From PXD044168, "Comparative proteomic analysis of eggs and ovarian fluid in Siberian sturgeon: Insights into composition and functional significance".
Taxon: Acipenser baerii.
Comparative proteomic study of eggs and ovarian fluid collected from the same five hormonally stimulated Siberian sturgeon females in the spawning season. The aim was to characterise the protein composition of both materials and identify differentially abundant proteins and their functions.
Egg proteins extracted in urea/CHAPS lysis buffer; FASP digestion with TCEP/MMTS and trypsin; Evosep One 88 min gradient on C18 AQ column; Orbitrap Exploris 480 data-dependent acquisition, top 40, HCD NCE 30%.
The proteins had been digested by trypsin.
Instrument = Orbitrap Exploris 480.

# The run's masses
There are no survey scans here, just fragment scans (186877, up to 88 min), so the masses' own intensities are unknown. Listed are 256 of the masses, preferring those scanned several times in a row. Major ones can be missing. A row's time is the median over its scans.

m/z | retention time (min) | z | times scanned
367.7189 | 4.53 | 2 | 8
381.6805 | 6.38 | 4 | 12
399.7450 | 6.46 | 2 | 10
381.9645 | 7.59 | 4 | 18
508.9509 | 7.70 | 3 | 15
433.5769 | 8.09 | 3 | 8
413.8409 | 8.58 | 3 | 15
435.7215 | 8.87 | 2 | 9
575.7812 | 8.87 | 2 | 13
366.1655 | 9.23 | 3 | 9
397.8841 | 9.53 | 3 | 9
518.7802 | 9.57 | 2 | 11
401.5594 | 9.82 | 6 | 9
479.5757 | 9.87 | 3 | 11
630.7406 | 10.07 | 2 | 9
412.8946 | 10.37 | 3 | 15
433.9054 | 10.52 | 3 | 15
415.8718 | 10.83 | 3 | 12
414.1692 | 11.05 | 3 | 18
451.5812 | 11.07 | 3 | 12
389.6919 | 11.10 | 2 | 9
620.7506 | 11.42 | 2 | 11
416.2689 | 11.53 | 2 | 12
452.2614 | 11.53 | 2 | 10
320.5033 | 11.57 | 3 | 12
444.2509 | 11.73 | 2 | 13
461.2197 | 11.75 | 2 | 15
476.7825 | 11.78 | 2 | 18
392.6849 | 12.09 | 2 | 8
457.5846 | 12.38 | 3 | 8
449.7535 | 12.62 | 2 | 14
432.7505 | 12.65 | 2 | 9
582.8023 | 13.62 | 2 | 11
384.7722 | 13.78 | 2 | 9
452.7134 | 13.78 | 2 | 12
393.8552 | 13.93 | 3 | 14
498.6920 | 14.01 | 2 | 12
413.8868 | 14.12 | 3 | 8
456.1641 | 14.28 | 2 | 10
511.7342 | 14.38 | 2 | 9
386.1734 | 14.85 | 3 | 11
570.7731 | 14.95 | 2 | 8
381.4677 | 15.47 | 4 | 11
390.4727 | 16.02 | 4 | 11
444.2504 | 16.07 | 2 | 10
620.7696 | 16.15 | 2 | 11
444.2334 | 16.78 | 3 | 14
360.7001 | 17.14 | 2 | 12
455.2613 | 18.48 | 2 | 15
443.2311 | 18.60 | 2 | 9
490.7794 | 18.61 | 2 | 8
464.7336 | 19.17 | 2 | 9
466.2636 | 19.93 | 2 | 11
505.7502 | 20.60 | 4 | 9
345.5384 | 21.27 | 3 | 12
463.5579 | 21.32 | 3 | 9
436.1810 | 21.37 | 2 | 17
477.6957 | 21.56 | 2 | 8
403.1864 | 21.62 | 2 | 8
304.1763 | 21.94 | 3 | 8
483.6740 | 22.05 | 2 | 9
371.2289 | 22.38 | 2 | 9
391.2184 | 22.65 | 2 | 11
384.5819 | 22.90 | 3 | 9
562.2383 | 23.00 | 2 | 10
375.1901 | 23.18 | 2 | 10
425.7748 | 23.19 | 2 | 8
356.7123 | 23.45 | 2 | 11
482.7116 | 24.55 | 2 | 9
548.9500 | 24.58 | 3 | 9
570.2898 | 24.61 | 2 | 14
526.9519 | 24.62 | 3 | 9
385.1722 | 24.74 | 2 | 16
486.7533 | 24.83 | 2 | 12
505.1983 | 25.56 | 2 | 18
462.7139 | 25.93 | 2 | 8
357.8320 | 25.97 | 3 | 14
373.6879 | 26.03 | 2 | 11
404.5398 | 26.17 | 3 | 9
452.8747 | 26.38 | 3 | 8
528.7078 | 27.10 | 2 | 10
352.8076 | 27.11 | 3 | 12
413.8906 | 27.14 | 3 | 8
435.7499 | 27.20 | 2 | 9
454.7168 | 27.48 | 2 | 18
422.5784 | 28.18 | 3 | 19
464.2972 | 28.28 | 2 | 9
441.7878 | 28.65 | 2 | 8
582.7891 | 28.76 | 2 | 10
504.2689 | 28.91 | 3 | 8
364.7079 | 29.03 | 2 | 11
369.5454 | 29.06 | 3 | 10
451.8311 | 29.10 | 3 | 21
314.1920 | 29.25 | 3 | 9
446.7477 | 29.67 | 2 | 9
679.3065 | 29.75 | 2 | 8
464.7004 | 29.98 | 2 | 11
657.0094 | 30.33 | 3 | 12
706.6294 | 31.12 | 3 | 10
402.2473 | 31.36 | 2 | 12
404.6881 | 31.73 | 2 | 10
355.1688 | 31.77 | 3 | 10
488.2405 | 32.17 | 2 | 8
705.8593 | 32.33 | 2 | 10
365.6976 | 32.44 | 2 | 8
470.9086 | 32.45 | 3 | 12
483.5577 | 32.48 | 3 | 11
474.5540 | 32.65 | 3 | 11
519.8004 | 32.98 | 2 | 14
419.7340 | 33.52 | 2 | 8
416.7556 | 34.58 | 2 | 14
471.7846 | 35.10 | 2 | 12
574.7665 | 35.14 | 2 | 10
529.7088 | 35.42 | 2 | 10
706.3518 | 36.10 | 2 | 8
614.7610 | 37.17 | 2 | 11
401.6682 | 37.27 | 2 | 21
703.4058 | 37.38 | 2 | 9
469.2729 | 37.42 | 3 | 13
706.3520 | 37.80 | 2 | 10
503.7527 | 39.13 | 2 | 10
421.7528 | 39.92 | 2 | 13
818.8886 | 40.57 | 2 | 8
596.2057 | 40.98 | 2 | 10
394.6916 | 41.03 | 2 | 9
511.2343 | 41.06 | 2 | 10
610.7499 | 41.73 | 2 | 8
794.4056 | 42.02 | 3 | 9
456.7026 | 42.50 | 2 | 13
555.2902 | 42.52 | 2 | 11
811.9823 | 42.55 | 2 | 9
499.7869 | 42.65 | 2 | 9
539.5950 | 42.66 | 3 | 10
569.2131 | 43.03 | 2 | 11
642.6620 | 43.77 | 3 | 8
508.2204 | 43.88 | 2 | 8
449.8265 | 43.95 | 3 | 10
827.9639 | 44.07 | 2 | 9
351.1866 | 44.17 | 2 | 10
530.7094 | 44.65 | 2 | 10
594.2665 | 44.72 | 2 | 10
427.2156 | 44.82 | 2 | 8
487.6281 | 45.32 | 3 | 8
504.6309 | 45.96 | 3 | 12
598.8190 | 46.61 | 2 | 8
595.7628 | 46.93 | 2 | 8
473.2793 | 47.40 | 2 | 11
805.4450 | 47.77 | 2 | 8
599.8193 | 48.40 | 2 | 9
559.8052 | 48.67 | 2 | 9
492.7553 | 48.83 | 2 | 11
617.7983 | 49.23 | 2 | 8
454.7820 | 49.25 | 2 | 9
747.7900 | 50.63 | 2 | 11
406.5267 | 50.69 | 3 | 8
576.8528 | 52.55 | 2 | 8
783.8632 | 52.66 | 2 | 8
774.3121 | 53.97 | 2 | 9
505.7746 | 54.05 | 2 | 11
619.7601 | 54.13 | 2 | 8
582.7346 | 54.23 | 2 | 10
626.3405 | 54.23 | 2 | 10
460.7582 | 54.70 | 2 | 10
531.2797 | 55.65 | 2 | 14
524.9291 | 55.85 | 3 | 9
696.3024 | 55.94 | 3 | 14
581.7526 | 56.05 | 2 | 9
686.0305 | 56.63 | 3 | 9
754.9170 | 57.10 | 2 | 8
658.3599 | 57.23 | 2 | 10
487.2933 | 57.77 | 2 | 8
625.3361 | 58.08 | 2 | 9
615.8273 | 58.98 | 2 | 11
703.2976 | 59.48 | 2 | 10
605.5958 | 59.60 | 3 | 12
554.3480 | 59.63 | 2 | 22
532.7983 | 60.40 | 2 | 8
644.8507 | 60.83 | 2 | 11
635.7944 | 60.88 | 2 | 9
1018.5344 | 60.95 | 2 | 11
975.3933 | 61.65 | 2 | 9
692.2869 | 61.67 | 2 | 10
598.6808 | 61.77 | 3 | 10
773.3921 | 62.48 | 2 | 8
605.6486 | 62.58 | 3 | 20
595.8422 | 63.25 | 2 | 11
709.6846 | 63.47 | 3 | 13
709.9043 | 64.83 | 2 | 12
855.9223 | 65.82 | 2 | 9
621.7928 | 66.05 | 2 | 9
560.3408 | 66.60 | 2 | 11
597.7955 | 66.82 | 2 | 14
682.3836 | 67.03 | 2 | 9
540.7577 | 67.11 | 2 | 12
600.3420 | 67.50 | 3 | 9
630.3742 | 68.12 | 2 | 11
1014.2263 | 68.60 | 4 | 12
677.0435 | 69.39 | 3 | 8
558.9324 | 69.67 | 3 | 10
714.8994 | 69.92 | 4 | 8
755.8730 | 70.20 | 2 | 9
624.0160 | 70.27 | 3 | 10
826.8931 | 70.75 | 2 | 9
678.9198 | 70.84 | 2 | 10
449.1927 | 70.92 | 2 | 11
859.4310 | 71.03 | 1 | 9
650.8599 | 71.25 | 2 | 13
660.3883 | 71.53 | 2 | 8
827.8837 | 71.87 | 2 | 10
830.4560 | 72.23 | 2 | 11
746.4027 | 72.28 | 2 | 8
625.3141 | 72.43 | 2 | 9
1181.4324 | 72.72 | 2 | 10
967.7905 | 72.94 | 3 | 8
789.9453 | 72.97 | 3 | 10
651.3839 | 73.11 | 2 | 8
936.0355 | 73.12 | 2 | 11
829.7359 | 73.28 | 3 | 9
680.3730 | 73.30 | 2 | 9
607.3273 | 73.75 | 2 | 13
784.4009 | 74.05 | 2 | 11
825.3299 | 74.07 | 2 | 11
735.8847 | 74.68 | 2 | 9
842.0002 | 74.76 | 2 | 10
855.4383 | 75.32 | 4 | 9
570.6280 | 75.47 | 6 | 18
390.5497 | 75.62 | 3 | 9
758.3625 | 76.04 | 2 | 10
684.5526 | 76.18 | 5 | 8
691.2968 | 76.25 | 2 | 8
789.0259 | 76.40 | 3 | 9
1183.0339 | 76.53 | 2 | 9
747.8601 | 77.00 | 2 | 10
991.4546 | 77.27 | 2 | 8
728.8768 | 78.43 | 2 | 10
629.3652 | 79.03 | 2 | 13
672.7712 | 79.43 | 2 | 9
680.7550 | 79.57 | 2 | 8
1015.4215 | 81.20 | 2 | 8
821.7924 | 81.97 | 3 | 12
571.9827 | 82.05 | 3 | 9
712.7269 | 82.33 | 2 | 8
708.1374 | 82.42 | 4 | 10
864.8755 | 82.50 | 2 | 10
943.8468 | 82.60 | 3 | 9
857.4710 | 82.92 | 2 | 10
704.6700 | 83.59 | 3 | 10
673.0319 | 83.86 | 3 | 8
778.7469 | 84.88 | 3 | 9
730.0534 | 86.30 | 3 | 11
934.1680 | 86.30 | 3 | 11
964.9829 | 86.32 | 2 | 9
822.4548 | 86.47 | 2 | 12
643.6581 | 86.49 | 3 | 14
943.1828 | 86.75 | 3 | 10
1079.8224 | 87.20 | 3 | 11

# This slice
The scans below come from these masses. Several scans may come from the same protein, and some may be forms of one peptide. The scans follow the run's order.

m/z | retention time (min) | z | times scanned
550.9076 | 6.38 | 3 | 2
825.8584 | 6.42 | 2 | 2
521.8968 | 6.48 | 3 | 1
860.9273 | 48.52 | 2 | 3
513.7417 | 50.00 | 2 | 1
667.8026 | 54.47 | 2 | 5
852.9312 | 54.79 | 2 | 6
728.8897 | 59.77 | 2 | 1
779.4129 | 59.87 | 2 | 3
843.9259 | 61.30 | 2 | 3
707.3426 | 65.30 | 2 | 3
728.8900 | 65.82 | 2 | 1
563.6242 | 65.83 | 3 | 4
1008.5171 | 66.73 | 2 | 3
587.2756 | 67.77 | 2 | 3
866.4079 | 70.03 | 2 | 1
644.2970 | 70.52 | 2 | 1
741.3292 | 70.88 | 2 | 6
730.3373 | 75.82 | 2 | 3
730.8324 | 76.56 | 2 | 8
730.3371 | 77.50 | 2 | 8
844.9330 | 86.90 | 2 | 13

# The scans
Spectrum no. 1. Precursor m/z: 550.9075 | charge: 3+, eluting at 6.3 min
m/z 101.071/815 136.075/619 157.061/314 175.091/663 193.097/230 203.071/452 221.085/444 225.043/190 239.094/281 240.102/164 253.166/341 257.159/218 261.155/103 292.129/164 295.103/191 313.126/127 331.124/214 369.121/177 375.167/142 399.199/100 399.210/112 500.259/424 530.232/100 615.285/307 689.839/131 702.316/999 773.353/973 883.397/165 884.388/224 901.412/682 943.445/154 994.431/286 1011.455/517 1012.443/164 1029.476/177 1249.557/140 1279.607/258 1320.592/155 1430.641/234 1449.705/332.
Best hit: SDQAGYQQASDTSHR
Estimated confidence: 99%
Alternative assignments: none in contention
Fragment annotation:
399.210: y3
500.259: y4
615.285: y5
702.316: y6
773.353: y7
901.412: y8
1029.476: y9
1249.557: y11
1320.592: y12
331.124: b3
883.397: y8-H2O
884.388: y8-NH3
1011.455: y9-H2O
1012.443: y9-NH3
1430.641: y13-H2O
292.129: internal YQ
101.071: imm. Q
136.075: imm. Y

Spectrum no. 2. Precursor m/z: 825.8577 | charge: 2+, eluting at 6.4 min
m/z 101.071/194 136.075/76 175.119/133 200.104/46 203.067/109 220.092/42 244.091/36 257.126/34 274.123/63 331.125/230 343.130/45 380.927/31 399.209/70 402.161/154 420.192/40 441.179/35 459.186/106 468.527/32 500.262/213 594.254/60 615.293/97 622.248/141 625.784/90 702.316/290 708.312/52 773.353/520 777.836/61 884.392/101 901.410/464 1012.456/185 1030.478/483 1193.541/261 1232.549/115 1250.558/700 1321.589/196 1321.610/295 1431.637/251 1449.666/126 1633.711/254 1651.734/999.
The same neutral mass as scan 1, in a different charge state and at about the same time. Shared peaks include that scan's b3, y3, y4, y6, y7 and y8.
Best hit: SDQAGYQQASDTSHR
Estimated confidence: 99%
Alternative assignments: none in contention
Fragment annotation:
175.119: y1
399.209: y3
500.262: y4
702.316: y6
773.353: y7
901.410: y8
203.067: b2
331.125: b3
402.161: b4
459.186: b5
622.248: b6
884.392: y8-NH3
1012.456: y9-NH3
1431.637: y13-NH3
441.179: b5-H2O
594.254: a6
200.104: internal QA
244.091: internal DQ
257.126: internal QQ
101.071: imm. Q
136.075: imm. Y

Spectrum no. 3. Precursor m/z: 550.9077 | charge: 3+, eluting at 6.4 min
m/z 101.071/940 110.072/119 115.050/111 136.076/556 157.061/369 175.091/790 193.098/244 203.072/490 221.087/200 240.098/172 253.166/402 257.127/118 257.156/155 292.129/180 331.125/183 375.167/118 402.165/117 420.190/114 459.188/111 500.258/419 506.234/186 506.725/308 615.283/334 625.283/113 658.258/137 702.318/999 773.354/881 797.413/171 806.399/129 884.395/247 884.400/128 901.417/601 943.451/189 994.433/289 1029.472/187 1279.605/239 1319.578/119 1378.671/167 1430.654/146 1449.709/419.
Same neutral mass as scan 2, at another charge and at about the same time. The peaks in common include scan 2's b3, b4, b5, y4, y6, y7 and y8.
Best hit: SDQAGYQQASDTSHR
Estimated confidence: 99%
Alternative assignments: none in contention
Fragment annotation:
500.258: y4
615.283: y5
702.318: y6
773.354: y7
901.417: y8
1029.472: y9
625.283: y11^2
331.125: b3
402.165: b4
459.188: b5
884.395: y8-NH3
506.234: y9-H2O^2
506.725: y9-NH3^2
1430.654: y13-H2O
257.127: internal QQ
292.129: internal YQ
420.190: internal YQQ
101.071: imm. Q
110.072: imm. H
136.076: imm. Y

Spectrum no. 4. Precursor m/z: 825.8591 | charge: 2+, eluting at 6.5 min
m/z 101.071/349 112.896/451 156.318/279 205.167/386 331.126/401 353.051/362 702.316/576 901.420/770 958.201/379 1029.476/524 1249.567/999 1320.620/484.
Same neutral mass as scan 3, in a different charge state and at about the same time. Recurring here: scan 3's b3, y6, y8 and y9.
Best hit: SDQAGYQQASDTSHR
Estimated confidence: 90%
Alternative assignments: none in contention
Fragment annotation:
702.316: y6
901.420: y8
1029.476: y9
1249.567: y11
331.126: b3
101.071: imm. Q

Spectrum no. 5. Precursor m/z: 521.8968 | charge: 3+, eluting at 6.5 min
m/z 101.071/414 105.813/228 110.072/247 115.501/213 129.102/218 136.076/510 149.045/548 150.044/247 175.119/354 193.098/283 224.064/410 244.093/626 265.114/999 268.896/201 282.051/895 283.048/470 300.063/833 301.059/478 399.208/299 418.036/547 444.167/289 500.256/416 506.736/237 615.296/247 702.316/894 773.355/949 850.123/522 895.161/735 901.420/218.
Relative to scan 1, the neutral mass is about 87.03 Da lighter. Shared peaks include scan 1's y3, y4, y6, y7 and y8. Shifted by that mass: scan 1's b3 to 244.093 (b2 here).
Best hit: DQAGYQQASDTSHR
Estimated confidence: 99%
Alternative assignments: none in contention
Fragment annotation:
175.119: y1
399.208: y3
500.256: y4
702.316: y6
773.355: y7
901.420: y8
244.093: b2
101.071: imm. Q
110.072: imm. H
136.076: imm. Y

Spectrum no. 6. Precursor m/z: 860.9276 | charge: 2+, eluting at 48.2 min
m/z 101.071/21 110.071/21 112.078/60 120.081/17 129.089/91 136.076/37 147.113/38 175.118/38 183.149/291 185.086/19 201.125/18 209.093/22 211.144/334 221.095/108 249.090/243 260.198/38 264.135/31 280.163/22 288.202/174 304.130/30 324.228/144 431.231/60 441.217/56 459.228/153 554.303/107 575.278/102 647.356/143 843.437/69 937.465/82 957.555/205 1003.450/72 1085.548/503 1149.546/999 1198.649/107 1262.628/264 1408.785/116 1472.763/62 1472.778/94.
Best hit: M[+15.9949]TPILPDSTDM[+15.9949]NILK
Estimated confidence: 90%
Alternative assignments: none in contention
Fragment annotation:
147.113: y1
260.198: y2
937.465: y8
1149.546: y10
575.278: y10^2
1262.628: y11
1472.763: y13
249.090: b2
459.228: b4
1085.548: y10-CH4SO
441.217: b4-H2O
554.303: b5-H2O
221.095: a2
431.231: a4
183.149: internal PI-CO
211.144: internal PI
324.228: internal PIL

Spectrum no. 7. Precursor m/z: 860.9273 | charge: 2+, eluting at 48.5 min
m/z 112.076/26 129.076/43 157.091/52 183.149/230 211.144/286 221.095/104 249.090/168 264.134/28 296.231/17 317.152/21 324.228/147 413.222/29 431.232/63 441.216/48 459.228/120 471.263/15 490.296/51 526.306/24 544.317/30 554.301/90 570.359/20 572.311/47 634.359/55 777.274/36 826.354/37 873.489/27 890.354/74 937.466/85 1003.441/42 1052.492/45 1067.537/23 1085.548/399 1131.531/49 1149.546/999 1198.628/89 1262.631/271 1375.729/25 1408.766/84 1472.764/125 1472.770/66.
Same precursor as scan 6 and at about the same time. The peaks in common include scan 6's b2, b4, y8, y10, y11 and y13.
Best hit: M[+15.9949]TPILPDSTDM[+15.9949]NILK
Estimated confidence: 99%
Alternative assignments: none in contention
Fragment annotation:
634.359: y5
937.466: y8
1052.492: y9
1149.546: y10
1262.631: y11
1472.764: y13
249.090: b2
459.228: b4
572.311: b5
570.359: y5-CH4SO
1085.548: y10-CH4SO
1131.531: y10-H2O
1198.628: y11-CH4SO
1408.766: y13-CH4SO
441.216: b4-H2O
554.301: b5-H2O
221.095: a2
431.232: a4
544.317: a5
183.149: internal PI-CO
211.144: internal PI
324.228: internal PIL

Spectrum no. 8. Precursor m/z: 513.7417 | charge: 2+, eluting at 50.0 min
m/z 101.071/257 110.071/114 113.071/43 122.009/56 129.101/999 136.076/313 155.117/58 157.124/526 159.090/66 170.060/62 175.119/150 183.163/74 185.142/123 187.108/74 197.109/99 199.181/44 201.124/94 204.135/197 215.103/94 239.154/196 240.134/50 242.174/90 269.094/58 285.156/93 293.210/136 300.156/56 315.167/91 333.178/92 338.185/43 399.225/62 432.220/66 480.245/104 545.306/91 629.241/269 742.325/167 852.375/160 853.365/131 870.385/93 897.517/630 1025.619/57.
Best hit: GVQLC[+45.9877]FEGK
Estimated confidence: 99%
Alternative assignments: none in contention
Fragment annotation:
204.135: y2
333.178: y3
480.245: y4
629.241: y5
742.325: y6
870.385: y7
285.156: b3
187.108: y2-NH3
315.167: y3-H2O
852.375: y7-H2O
853.365: y7-NH3
129.101: a2
101.071: imm. Q

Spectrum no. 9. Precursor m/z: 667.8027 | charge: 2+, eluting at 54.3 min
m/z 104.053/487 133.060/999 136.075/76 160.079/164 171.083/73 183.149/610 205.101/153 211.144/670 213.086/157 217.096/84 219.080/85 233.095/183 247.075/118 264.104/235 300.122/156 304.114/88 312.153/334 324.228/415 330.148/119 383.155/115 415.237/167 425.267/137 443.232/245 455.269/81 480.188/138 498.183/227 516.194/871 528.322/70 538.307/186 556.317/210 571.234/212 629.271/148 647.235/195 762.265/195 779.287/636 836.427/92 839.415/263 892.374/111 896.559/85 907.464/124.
Best hit: MTPILPDSTDMN
Estimated confidence: 99%
Alternative assignments: none in contention
Fragment annotation:
133.060: y1
264.104: y2
779.287: y7
892.374: y8
233.095: b2
330.148: b3
443.232: b4
556.317: b5
247.075: y2-NH3
762.265: y7-NH3
538.307: b5-H2O
205.101: a2
415.237: a4
528.322: a5
304.114: internal DST
324.228: internal PIL
516.194: internal PDSTD
647.235: internal PDSTDM
104.053: imm. M

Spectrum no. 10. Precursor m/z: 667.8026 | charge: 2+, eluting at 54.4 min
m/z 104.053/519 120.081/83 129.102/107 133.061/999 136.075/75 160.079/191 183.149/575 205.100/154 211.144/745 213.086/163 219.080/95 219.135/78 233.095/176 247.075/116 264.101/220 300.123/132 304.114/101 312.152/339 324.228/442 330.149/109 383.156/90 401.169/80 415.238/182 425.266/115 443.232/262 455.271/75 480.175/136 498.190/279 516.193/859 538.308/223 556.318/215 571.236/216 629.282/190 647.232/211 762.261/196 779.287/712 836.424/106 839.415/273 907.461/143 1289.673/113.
The same precursor as scan 9 and at about the same time. Shared peaks include scan 9's b2, b3, b4, b5, y1, y2 and y7.
Best hit: MTPILPDSTDMN
Estimated confidence: 99%
Alternative assignments: none in contention
Fragment annotation:
133.061: y1
264.101: y2
480.175: y4
779.287: y7
233.095: b2
330.149: b3
443.232: b4
556.318: b5
247.075: y2-NH3
762.261: y7-NH3
538.308: b5-H2O
205.100: a2
415.238: a4
304.114: internal DST
324.228: internal PIL
401.169: internal PDST
516.193: internal PDSTD
647.232: internal PDSTDM
104.053: imm. M

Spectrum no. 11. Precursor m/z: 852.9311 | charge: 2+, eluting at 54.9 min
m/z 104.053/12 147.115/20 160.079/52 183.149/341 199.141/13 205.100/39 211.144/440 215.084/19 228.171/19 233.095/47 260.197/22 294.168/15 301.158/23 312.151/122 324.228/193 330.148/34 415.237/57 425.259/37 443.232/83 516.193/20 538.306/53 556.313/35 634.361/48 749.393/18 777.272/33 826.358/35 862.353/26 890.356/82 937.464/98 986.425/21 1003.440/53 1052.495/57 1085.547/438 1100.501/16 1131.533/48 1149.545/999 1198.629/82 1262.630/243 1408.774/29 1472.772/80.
Relative to scan 7, the neutral mass is about 15.99 Da lighter. The peaks in common include scan 7's y5, y8, y9, y10, y11 and y13. Shifted by that mass: scan 7's b2 to 233.095, b4 to 443.232, b5 to 556.313.
Best hit: MTPILPDSTDM[+15.9949]NILK
Estimated confidence: 99%
Alternative assignments: none in contention
Fragment annotation:
147.115: y1
260.197: y2
634.361: y5
749.393: y6
937.464: y8
1052.495: y9
1149.545: y10
1262.630: y11
1472.772: y13
233.095: b2
330.148: b3
443.232: b4
556.313: b5
1085.547: y10-CH4SO
1131.533: y10-H2O
1198.629: y11-CH4SO
1408.774: y13-CH4SO
215.084: b2-H2O
538.306: b5-H2O
205.100: a2
415.237: a4
183.149: internal PI-CO
211.144: internal PI
324.228: internal PIL
516.193: internal PDSTD
104.053: imm. M

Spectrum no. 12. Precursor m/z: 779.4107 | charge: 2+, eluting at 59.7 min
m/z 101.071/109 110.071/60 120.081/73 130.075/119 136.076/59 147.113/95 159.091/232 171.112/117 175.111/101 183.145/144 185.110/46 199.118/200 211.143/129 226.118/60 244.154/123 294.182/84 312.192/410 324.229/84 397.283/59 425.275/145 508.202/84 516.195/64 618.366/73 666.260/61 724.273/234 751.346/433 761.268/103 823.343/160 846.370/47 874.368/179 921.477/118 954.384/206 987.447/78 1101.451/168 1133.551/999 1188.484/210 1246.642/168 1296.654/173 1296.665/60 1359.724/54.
Best hit: TPILPDSTDMNILK
Estimated confidence: 90%
Alternative assignments: none in contention
Fragment annotation:
147.113: y1
618.366: y5
921.477: y8
1133.551: y10
1246.642: y11
1359.724: y12
312.192: b3
425.275: b4
294.182: b3-H2O
171.112: a2
397.283: a4
324.229: internal PIL
516.195: internal PDSTD

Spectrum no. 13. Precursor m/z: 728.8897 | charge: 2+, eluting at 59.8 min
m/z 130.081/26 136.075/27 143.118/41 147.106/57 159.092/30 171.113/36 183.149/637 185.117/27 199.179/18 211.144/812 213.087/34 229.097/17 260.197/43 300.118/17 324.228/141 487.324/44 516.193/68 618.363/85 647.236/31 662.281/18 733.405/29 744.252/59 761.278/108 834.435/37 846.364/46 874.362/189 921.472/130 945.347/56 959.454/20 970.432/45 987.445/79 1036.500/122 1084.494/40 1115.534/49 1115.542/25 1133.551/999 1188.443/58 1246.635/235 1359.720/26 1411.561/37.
Against scan 12, the neutral mass is about 101.04 Da lighter. Recurring here: that scan's y5, y8, y10, y11 and y12. Moved by the same mass: that scan's b3 to 211.144 (b2 here), b4 to 324.228 (b3 here).
Best hit: PILPDSTDMNILK
Estimated confidence: 99%
Alternative assignments: none in contention
Fragment annotation:
260.197: y2
487.324: y4
618.363: y5
834.435: y7
921.472: y8
1036.500: y9
1133.551: y10
1246.635: y11
1359.720: y12
211.144: b2
324.228: b3
1084.494: b10
1115.542: y10-H2O
183.149: a2
213.087: internal PD
300.118: internal PDS
516.193: internal PDSTD
647.236: internal PDSTDM

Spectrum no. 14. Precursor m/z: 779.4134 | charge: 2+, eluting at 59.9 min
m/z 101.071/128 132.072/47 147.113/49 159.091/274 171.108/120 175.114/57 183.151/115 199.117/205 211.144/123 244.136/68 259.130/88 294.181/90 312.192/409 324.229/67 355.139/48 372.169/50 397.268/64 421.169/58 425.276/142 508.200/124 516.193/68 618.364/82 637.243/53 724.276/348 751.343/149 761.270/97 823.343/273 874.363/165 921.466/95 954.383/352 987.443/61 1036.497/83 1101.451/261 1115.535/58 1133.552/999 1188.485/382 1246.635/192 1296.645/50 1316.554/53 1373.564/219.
Same precursor as scan 12 and at about the same time. Shared peaks include that scan's b3, b4, y1, y5, y8, y10 and y11.
Best hit: TPILPDSTDMNILK
Estimated confidence: 90%
Alternative assignments: none in contention
Fragment annotation:
147.113: y1
618.364: y5
921.466: y8
1036.497: y9
1133.552: y10
1246.635: y11
312.192: b3
425.276: b4
1115.535: y10-H2O
294.181: b3-H2O
324.229: internal PIL
516.193: internal PDSTD

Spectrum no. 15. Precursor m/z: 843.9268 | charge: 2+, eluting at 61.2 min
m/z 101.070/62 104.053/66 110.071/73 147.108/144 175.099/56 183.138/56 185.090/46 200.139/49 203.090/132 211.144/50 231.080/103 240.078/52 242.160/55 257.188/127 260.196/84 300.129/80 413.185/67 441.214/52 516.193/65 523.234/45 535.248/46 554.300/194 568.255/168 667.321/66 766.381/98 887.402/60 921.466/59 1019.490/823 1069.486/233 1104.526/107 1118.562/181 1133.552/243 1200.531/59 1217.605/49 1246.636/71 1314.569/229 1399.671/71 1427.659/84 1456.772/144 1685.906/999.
Compared with scan 14, this peptide measures about 129.03 Da heavier. Recurring here: that scan's y8, y10 and y11. Moved by the same mass: scan 14's b3 to 441.214 (b4 here), b4 to 554.300 (b5 here).
Best hit: M[+15.9949]T[-18.0106]PILPDSTDMNILK
Estimated confidence: 90%
Alternative assignments: none in contention
Fragment annotation:
260.196: y2
921.466: y8
1133.552: y10
1246.636: y11
1456.772: y13
231.080: b2
441.214: b4
554.300: b5
766.381: b7
1069.486: b10
1200.531: b11
1314.569: b12
1427.659: b13
211.144: internal PI
516.193: internal PDSTD
104.053: imm. M

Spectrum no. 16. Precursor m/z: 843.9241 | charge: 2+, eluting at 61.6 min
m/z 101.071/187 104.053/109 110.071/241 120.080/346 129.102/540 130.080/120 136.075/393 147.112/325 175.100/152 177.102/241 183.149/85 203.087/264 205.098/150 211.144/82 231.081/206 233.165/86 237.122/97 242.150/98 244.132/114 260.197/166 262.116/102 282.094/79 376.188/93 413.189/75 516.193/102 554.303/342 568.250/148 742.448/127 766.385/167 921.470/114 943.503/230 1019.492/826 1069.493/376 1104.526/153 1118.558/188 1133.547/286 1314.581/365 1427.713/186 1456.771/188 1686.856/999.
The same precursor as scan 15 and at about the same time. The peaks in common include that scan's b5, b7, b10, b12, y2, y8, y10 and y13.
Best hit: M[+15.9949]T[-18.0106]PILPDSTDMNILK
Estimated confidence: 90%
Alternative assignments: none in contention
Fragment annotation:
147.112: y1
260.197: y2
921.470: y8
1133.547: y10
1456.771: y13
231.081: b2
554.303: b5
766.385: b7
1069.493: b10
1314.581: b12
129.102: y1-H2O
203.087: a2
1686.856: precursor
516.193: internal PDSTD
104.053: imm. M

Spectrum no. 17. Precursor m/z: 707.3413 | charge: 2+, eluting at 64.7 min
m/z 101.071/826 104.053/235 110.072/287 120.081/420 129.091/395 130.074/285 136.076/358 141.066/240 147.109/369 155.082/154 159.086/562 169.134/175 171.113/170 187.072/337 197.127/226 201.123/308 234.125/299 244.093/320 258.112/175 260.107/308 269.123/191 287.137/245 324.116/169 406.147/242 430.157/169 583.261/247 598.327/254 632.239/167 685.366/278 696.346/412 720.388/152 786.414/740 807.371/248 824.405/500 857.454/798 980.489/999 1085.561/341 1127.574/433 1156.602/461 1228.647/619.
Best hit: ATNFGVQLCFEGK
Estimated confidence: 90%
Alternative assignments: none in contention
Fragment annotation:
583.261: y5
696.346: y6
824.405: y7
980.489: y9
1127.574: y10
287.137: b3
807.371: y7-NH3
155.082: b2-H2O
101.071: imm. Q
120.081: imm. F

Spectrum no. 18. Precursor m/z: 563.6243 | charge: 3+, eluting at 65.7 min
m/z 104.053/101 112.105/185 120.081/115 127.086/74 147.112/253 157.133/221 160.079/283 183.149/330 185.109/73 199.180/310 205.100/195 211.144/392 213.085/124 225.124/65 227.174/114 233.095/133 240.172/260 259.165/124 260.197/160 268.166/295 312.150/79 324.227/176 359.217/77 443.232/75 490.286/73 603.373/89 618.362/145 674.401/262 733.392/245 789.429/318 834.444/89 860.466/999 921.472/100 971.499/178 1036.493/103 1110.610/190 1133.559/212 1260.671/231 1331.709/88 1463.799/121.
Against scan 11, the neutral mass is about 16.00 Da lighter. Recurring here: that scan's b2, b4, y1 and y2. Shifted by that mass: that scan's y5 to 618.362, y6 to 733.392, y8 to 921.472, y9 to 1036.493, y10 to 1133.559.
Best hit: MTPILPDSTDMNILK
Estimated confidence: 99%
Alternative assignments: none in contention
Fragment annotation:
147.112: y1
260.197: y2
618.362: y5
733.392: y6
834.444: y7
921.472: y8
1036.493: y9
1133.559: y10
233.095: b2
443.232: b4
205.100: a2
324.227: internal PIL
104.053: imm. M

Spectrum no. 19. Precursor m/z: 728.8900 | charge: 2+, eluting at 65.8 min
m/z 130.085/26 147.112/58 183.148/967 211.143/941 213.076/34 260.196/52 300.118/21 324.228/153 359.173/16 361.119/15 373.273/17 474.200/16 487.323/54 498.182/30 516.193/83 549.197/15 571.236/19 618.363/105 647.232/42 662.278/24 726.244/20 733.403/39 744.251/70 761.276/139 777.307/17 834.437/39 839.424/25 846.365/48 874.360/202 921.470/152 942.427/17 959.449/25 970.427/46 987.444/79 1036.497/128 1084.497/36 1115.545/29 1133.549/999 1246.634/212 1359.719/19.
Same precursor as scan 13, but 6 min later. Recurring here: that scan's y4, y5, y7, y8, y9, y10, y11 and y12.
Best hit: PILPDSTDMNILK
Estimated confidence: 99%
Alternative assignments: none in contention
Fragment annotation:
147.112: y1
260.196: y2
487.323: y4
618.363: y5
834.437: y7
921.470: y8
1036.497: y9
1133.549: y10
1246.634: y11
1359.719: y12
211.143: b2
324.228: b3
1084.497: b10
130.085: y1-NH3
1115.545: y10-H2O
183.148: a2
300.118: internal PDS
359.173: internal MNI
361.119: internal DMN
474.200: internal DMNI
516.193: internal PDSTD
647.232: internal PDSTDM

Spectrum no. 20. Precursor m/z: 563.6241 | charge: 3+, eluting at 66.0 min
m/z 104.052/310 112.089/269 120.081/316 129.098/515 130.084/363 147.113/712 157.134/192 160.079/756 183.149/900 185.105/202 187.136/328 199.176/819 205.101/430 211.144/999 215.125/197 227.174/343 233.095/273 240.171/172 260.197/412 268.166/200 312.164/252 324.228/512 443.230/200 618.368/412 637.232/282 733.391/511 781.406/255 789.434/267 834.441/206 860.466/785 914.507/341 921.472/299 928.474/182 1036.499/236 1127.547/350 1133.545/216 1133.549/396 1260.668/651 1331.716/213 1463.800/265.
Same precursor as scan 18 and at about the same time. The peaks in common include that scan's y1, y2, y5, y6, y7, y8, y9 and y10.
Best hit: MTPILPDSTDMNILK
Estimated confidence: 99%
Alternative assignments: none in contention
Fragment annotation:
147.113: y1
260.197: y2
618.368: y5
733.391: y6
834.441: y7
921.472: y8
1036.499: y9
1133.549: y10
233.095: b2
443.230: b4
130.084: y1-NH3
205.101: a2
324.228: internal PIL
104.052: imm. M

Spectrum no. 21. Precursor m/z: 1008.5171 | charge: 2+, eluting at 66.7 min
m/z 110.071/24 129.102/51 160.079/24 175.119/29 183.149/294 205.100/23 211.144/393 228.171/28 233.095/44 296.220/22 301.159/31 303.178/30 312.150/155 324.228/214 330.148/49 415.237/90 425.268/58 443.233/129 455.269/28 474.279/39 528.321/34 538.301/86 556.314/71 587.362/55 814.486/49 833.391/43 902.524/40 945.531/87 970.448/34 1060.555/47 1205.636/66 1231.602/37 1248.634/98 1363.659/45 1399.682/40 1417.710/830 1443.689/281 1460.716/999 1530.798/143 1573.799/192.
Against scan 18, the neutral mass is about 327.17 Da heavier. Recurring here: scan 18's b2 and b4. Shifted by that mass: scan 18's y1 to 474.279 (y3 here), y2 to 587.362 (y4 here), y5 to 945.531 (y7 here), y6 to 1060.555 (y8 here), y8 to 1248.634 (y10 here).
Best hit: MTPILPDSTDMNILK[+43.0058]QR
Estimated confidence: 90%
Alternative assignments: none in contention
Fragment annotation:
175.119: y1
303.178: y2
474.279: y3
587.362: y4
814.486: y6
945.531: y7
1060.555: y8
1248.634: y10
1363.659: y11
1460.716: y12
1573.799: y13
233.095: b2
330.148: b3
443.233: b4
556.314: b5
1231.602: y10-NH3
1443.689: y12-NH3
538.301: b5-H2O
205.100: a2
415.237: a4
528.321: a5
183.149: internal PI-CO
211.144: internal PI
324.228: internal PIL

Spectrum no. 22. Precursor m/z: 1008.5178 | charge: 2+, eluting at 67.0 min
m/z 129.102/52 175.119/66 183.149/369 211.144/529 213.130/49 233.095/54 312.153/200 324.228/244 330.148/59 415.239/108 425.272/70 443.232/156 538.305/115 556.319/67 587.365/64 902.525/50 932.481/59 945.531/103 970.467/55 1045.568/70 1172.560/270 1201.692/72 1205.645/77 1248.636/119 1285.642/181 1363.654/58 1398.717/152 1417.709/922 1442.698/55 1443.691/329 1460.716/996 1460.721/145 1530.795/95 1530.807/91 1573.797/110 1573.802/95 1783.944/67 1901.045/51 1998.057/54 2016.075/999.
Same precursor as scan 21 and at about the same time. The peaks in common include scan 21's b5, y1, y4, y7, y10, y11, y12 and y13.
Best hit: MTPILPDSTDMNILK[+43.0058]QR
Estimated confidence: 90%
Alternative assignments: none in contention
Fragment annotation:
175.119: y1
587.365: y4
945.531: y7
1248.636: y10
1363.654: y11
1460.716: y12
1573.802: y13
1783.944: y15
233.095: b2
330.148: b3
443.232: b4
556.319: b5
1442.698: y12-H2O
1443.691: y12-NH3
538.305: b5-H2O
415.239: a4
324.228: internal PIL

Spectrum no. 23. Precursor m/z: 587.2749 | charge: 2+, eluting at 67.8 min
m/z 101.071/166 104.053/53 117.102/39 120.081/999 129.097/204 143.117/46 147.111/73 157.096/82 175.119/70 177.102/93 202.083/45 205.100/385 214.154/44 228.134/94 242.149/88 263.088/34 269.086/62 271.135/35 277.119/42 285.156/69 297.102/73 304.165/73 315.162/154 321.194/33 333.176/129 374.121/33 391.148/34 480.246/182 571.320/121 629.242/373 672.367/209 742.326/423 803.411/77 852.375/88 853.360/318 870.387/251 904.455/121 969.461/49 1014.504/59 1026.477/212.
Against scan 8, this peptide measures about 147.07 Da heavier. Recurring here: scan 8's y3, y4, y5, y6 and y7.
Best hit: FGVQLC[+45.9877]FEGK
Estimated confidence: 99%
Alternative assignments: none in contention
Fragment annotation:
147.111: y1
333.176: y3
480.246: y4
629.242: y5
742.326: y6
870.387: y7
969.461: y8
1026.477: y9
205.100: b2
304.165: b3
315.162: y3-H2O
852.375: y7-H2O
853.360: y7-NH3
177.102: a2
157.096: internal GV
214.154: internal QL-CO
228.134: internal VQ
242.149: internal QL
263.088: internal LC[+45.9877]
277.119: internal FE
285.156: internal GVQ
391.148: internal QLC[+45.9877]
101.071: imm. Q
120.081: imm. F

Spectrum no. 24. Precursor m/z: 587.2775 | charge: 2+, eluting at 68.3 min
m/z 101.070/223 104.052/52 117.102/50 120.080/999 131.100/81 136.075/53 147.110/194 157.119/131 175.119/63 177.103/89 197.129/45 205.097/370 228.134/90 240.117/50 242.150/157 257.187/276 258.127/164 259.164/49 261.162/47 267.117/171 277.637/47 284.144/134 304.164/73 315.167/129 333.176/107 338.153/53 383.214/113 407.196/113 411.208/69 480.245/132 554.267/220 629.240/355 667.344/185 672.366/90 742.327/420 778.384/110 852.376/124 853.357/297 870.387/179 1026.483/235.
The same precursor as scan 23. The peaks in common include scan 23's b2, b3, y3, y4, y5, y6, y7 and y9.
Best hit: FGVQLC[+45.9877]FEGK
Estimated confidence: 99%
Alternative assignments: none in contention
Fragment annotation:
333.176: y3
480.245: y4
629.240: y5
742.327: y6
870.387: y7
1026.483: y9
205.097: b2
304.164: b3
315.167: y3-H2O
852.376: y7-H2O
853.357: y7-NH3
177.103: a2
228.134: internal VQ
242.150: internal QL
101.070: imm. Q
120.080: imm. F

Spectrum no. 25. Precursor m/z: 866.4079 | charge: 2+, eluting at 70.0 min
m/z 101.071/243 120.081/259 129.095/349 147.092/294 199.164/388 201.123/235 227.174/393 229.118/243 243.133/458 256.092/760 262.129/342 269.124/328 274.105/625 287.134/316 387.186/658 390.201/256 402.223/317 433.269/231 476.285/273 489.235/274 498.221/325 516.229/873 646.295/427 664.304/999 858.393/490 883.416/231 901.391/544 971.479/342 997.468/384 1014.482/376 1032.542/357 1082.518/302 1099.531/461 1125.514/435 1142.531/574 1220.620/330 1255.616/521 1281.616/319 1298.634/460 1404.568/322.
Best hit: ATNFGVQLC[+45.9877]FEGK[+43.0058]TK
Estimated confidence: 30%
Alternative assignments: ATNFGVQLC[+45.9877]FEGKTK[+43.0058] (5%); anything else (65%)
The fragments leave the site open.
Fragment annotation for the leading candidate:
476.285: y4
901.391: y7
1014.482: y8
1142.531: y9
1298.634: y11
287.134: b3
1125.514: y9-NH3
1281.616: y11-NH3
269.124: b3-H2O
101.071: imm. Q
120.081: imm. F

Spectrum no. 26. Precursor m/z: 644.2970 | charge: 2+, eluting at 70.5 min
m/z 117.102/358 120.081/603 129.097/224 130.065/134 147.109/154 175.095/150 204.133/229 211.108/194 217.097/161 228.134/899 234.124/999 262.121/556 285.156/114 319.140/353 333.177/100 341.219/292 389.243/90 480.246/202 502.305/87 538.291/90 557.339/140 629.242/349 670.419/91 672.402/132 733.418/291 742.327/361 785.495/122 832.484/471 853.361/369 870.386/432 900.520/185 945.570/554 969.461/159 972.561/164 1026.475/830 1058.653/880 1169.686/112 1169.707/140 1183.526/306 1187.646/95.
Against scan 24, this peptide measures about 114.04 Da heavier. The peaks in common include scan 24's y3, y4, y5, y6, y7 and y9. Moved by the same mass: that scan's b2 to 319.140 (b3 here).
Best hit: NFGVQLC[+45.9877]FEGK
Estimated confidence: 99%
Alternative assignments: none in contention
Fragment annotation:
204.133: y2
333.177: y3
480.246: y4
629.242: y5
742.327: y6
870.386: y7
969.461: y8
1026.475: y9
262.121: b2
319.140: b3
853.361: y7-NH3
234.124: a2
228.134: internal VQ
285.156: internal GVQ
341.219: internal VQL
120.081: imm. F

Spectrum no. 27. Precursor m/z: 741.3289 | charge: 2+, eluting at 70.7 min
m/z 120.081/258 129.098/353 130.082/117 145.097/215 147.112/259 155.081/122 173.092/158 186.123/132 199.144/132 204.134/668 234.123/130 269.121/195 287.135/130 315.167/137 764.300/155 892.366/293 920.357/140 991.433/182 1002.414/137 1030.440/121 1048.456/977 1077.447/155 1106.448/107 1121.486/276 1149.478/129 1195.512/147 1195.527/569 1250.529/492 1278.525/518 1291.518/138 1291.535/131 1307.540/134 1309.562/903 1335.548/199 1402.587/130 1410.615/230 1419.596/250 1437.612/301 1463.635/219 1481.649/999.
Best hit: no confident match

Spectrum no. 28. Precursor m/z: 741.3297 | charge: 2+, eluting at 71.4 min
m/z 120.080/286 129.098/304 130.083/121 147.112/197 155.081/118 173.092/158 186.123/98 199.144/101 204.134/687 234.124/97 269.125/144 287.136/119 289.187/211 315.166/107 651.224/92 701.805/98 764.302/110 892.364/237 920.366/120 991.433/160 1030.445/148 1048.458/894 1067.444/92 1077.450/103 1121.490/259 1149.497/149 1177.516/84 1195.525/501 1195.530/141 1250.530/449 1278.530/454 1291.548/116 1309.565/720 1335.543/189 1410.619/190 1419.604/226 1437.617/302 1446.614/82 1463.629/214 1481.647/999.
Compared with scan 17, this peptide measures about 67.98 Da heavier. Recurring here: that scan's b3. Shifted by that mass: scan 17's y5 to 651.224, y7 to 892.364, y9 to 1048.458, y10 to 1195.525.
Best hit: ATNFGVQLC[+45.9877]FEGK + a sodium ion in place of a proton (+21.982 Da) (site open)
Estimated confidence: 90%
Alternative assignments: none in contention
Fragment annotation:
147.112: y1
204.134: y2
651.224: y5
764.302: y6
892.364: y7
991.433: y8
1048.458: y9
1195.525: y10
1309.565: y11
1410.619: y12
173.092: b2
287.136: b3
1278.530: b11
1335.543: b12
186.123: y2-H2O
1030.445: y9-H2O
1177.516: y10-H2O
1291.548: y11-H2O
155.081: b2-H2O
269.125: b3-H2O
1250.530: a11
1481.647: precursor
120.080: imm. F

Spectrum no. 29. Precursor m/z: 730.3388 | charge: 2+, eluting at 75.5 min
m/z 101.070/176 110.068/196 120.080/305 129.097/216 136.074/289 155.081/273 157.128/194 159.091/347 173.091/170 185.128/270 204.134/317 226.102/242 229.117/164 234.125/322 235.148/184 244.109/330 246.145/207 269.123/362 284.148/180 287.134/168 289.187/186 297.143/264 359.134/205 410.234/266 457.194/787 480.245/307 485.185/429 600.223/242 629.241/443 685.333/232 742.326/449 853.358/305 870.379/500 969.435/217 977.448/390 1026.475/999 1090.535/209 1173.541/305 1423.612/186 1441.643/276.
Compared with scan 17, this peptide measures about 45.99 Da heavier. Shared peaks include that scan's b3. Moved by the same mass: that scan's y5 to 629.241, y6 to 742.326, y9 to 1026.475.
Best hit: ATNFGVQLC[+45.9877]FEGK
Estimated confidence: 99%
Alternative assignments: none in contention
Fragment annotation:
204.134: y2
480.245: y4
629.241: y5
742.326: y6
870.379: y7
1026.475: y9
1173.541: y10
173.091: b2
287.134: b3
853.358: y7-NH3
155.081: b2-H2O
269.123: b3-H2O
101.070: imm. Q
120.080: imm. F

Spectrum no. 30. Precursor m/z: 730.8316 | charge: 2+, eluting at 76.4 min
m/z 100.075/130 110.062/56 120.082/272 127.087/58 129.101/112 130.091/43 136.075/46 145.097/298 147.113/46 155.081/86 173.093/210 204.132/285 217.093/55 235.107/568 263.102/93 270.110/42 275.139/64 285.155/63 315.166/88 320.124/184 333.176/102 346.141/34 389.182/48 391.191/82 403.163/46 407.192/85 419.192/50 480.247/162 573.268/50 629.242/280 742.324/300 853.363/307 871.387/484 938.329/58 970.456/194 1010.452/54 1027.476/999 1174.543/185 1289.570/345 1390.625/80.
Relative to scan 29, this peptide measures about 0.99 Da heavier. Shared peaks include scan 29's b2, y2, y4, y5 and y6. Moved by the same mass: that scan's y9 to 1027.476, y10 to 1174.543.
Best hit: ATNFGVQ[+0.9840]LC[+45.9877]FEGK
Estimated confidence: 70%
Alternative assignments: ATN[+0.9840]FGVQLC[+45.9877]FEGK (15%); anything else (15%)
The fragments leave the site open.
Fragment annotation for the leading candidate:
147.113: y1
204.132: y2
333.176: y3
480.247: y4
629.242: y5
742.324: y6
970.456: y8
1027.476: y9
1174.543: y10
173.093: b2
129.101: y1-H2O
315.166: y3-H2O
853.363: y7-H2O
1010.452: y9-NH3
155.081: b2-H2O
270.110: b3-NH3
573.268: b6-NH3
145.097: a2
120.082: imm. F

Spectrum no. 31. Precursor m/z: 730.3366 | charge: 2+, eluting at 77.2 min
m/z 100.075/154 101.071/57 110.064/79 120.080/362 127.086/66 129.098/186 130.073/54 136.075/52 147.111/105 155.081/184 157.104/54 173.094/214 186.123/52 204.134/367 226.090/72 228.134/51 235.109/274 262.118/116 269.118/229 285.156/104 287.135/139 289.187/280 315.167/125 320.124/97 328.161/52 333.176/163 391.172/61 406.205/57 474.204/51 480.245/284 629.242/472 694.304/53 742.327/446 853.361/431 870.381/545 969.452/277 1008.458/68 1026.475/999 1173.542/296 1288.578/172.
Same precursor as scan 29, but 2 min later. Shared peaks include that scan's b3, y2, y4, y5, y6, y7, y9 and y10.
Best hit: ATNFGVQLC[+45.9877]FEGK
Estimated confidence: 99%
Alternative assignments: none in contention
Fragment annotation:
147.111: y1
204.134: y2
333.176: y3
480.245: y4
629.242: y5
742.327: y6
870.381: y7
969.452: y8
1026.475: y9
1173.542: y10
173.094: b2
287.135: b3
186.123: y2-H2O
315.167: y3-H2O
853.361: y7-NH3
1008.458: y9-H2O
155.081: b2-H2O
228.134: internal VQ
262.118: internal NF
285.156: internal GVQ
101.071: imm. Q
120.080: imm. F

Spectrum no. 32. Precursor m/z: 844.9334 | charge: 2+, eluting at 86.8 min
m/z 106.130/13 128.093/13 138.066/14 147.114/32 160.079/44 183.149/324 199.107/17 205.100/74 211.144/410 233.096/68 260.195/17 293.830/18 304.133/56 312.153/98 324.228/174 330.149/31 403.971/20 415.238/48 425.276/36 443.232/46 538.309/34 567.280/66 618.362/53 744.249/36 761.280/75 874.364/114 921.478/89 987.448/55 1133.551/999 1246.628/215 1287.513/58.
Same neutral mass as scan 18, in a different charge state, but 21 min later. Shared peaks include scan 18's b2, b4, y1, y2, y5, y8 and y10.
Best hit: MTPILPDSTDMNILK
Estimated confidence: 99%
Alternative assignments: none in contention
Fragment annotation:
147.114: y1
260.195: y2
618.362: y5
921.478: y8
1133.551: y10
567.280: y10^2
1246.628: y11
233.096: b2
330.149: b3
443.232: b4
538.309: b5-H2O
205.100: a2
415.238: a4
183.149: internal PI-CO
199.107: internal TP
211.144: internal PI
324.228: internal PIL
425.276: internal TPIL

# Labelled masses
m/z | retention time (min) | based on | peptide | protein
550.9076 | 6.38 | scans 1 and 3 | SDQAGYQQASDTSHR | Vitellogenin (A0A662YPP2)
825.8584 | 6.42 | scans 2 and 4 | SDQAGYQQASDTSHR | Vitellogenin (A0A662YPP2)
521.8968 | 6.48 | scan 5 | DQAGYQQASDTSHR | Vitellogenin (A0A662YPP2)
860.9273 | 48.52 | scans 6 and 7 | M[+15.9949]TPILPDSTDM[+15.9949]NILK | Vitellogenin (A0A662YPP2)
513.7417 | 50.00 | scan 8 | GVQLC[+45.9877]FEGK | Vitellogenin (A0A662YPP2)
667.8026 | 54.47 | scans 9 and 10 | MTPILPDSTDMN | Vitellogenin (A0A662YPP2)
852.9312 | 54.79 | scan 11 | MTPILPDSTDM[+15.9949]NILK | Vitellogenin (A0A662YPP2)
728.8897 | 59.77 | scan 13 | PILPDSTDMNILK | Vitellogenin (A0A662YPP2)
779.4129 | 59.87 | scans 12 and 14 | TPILPDSTDMNILK | Vitellogenin (A0A662YPP2)
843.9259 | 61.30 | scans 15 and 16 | M[+15.9949]T[-18.0106]PILPDSTDMNILK | Vitellogenin (A0A662YPP2)
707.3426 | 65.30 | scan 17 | ATNFGVQLCFEGK | Vitellogenin (A0A662YPP2)
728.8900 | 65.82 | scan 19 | PILPDSTDMNILK | Vitellogenin (A0A662YPP2)
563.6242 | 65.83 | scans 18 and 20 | MTPILPDSTDMNILK | Vitellogenin (A0A662YPP2)
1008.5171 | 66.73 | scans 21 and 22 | MTPILPDSTDMNILK[+43.0058]QR | Vitellogenin (A0A662YPP2)
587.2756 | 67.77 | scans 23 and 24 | FGVQLC[+45.9877]FEGK | Vitellogenin (A0A662YPP2)
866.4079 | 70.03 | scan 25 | ATNFGVQLC[+45.9877]FEGK[+43.0058]TK (only a guess) | Vitellogenin (A0A662YPP2), if the peptide is right
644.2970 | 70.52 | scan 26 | NFGVQLC[+45.9877]FEGK | Vitellogenin (A0A662YPP2)
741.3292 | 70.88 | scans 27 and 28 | ATNFGVQLC[+45.9877]FEGK, carrying a sodium ion in place of a proton (+21.982 Da) at an undetermined site | Vitellogenin (A0A662YPP2)
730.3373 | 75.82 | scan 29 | ATNFGVQLC[+45.9877]FEGK | Vitellogenin (A0A662YPP2)
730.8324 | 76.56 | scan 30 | ATNFGVQ[+0.9840]LC[+45.9877]FEGK (site uncertain) | Vitellogenin (A0A662YPP2)
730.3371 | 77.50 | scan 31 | ATNFGVQLC[+45.9877]FEGK | Vitellogenin (A0A662YPP2)
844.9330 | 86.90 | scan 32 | MTPILPDSTDMNILK | Vitellogenin (A0A662YPP2)

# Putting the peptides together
- Scans 1, 2, 3, 4, 5, 6, 7, 8, 9, 10, 11, 12, 13, 14, 15, 16, 17, 18, 19, 20, 21, 22, 23, 24, 26, 28, 29, 30, 31 and 32: 11 peptides of Vitellogenin (EOD39_12989, A0A662YPP2, Acipenser ruthenus). These scans cover residues 924-940, 967-981 and 986-998 of its 1635 residues. Scan 25 may belong here too.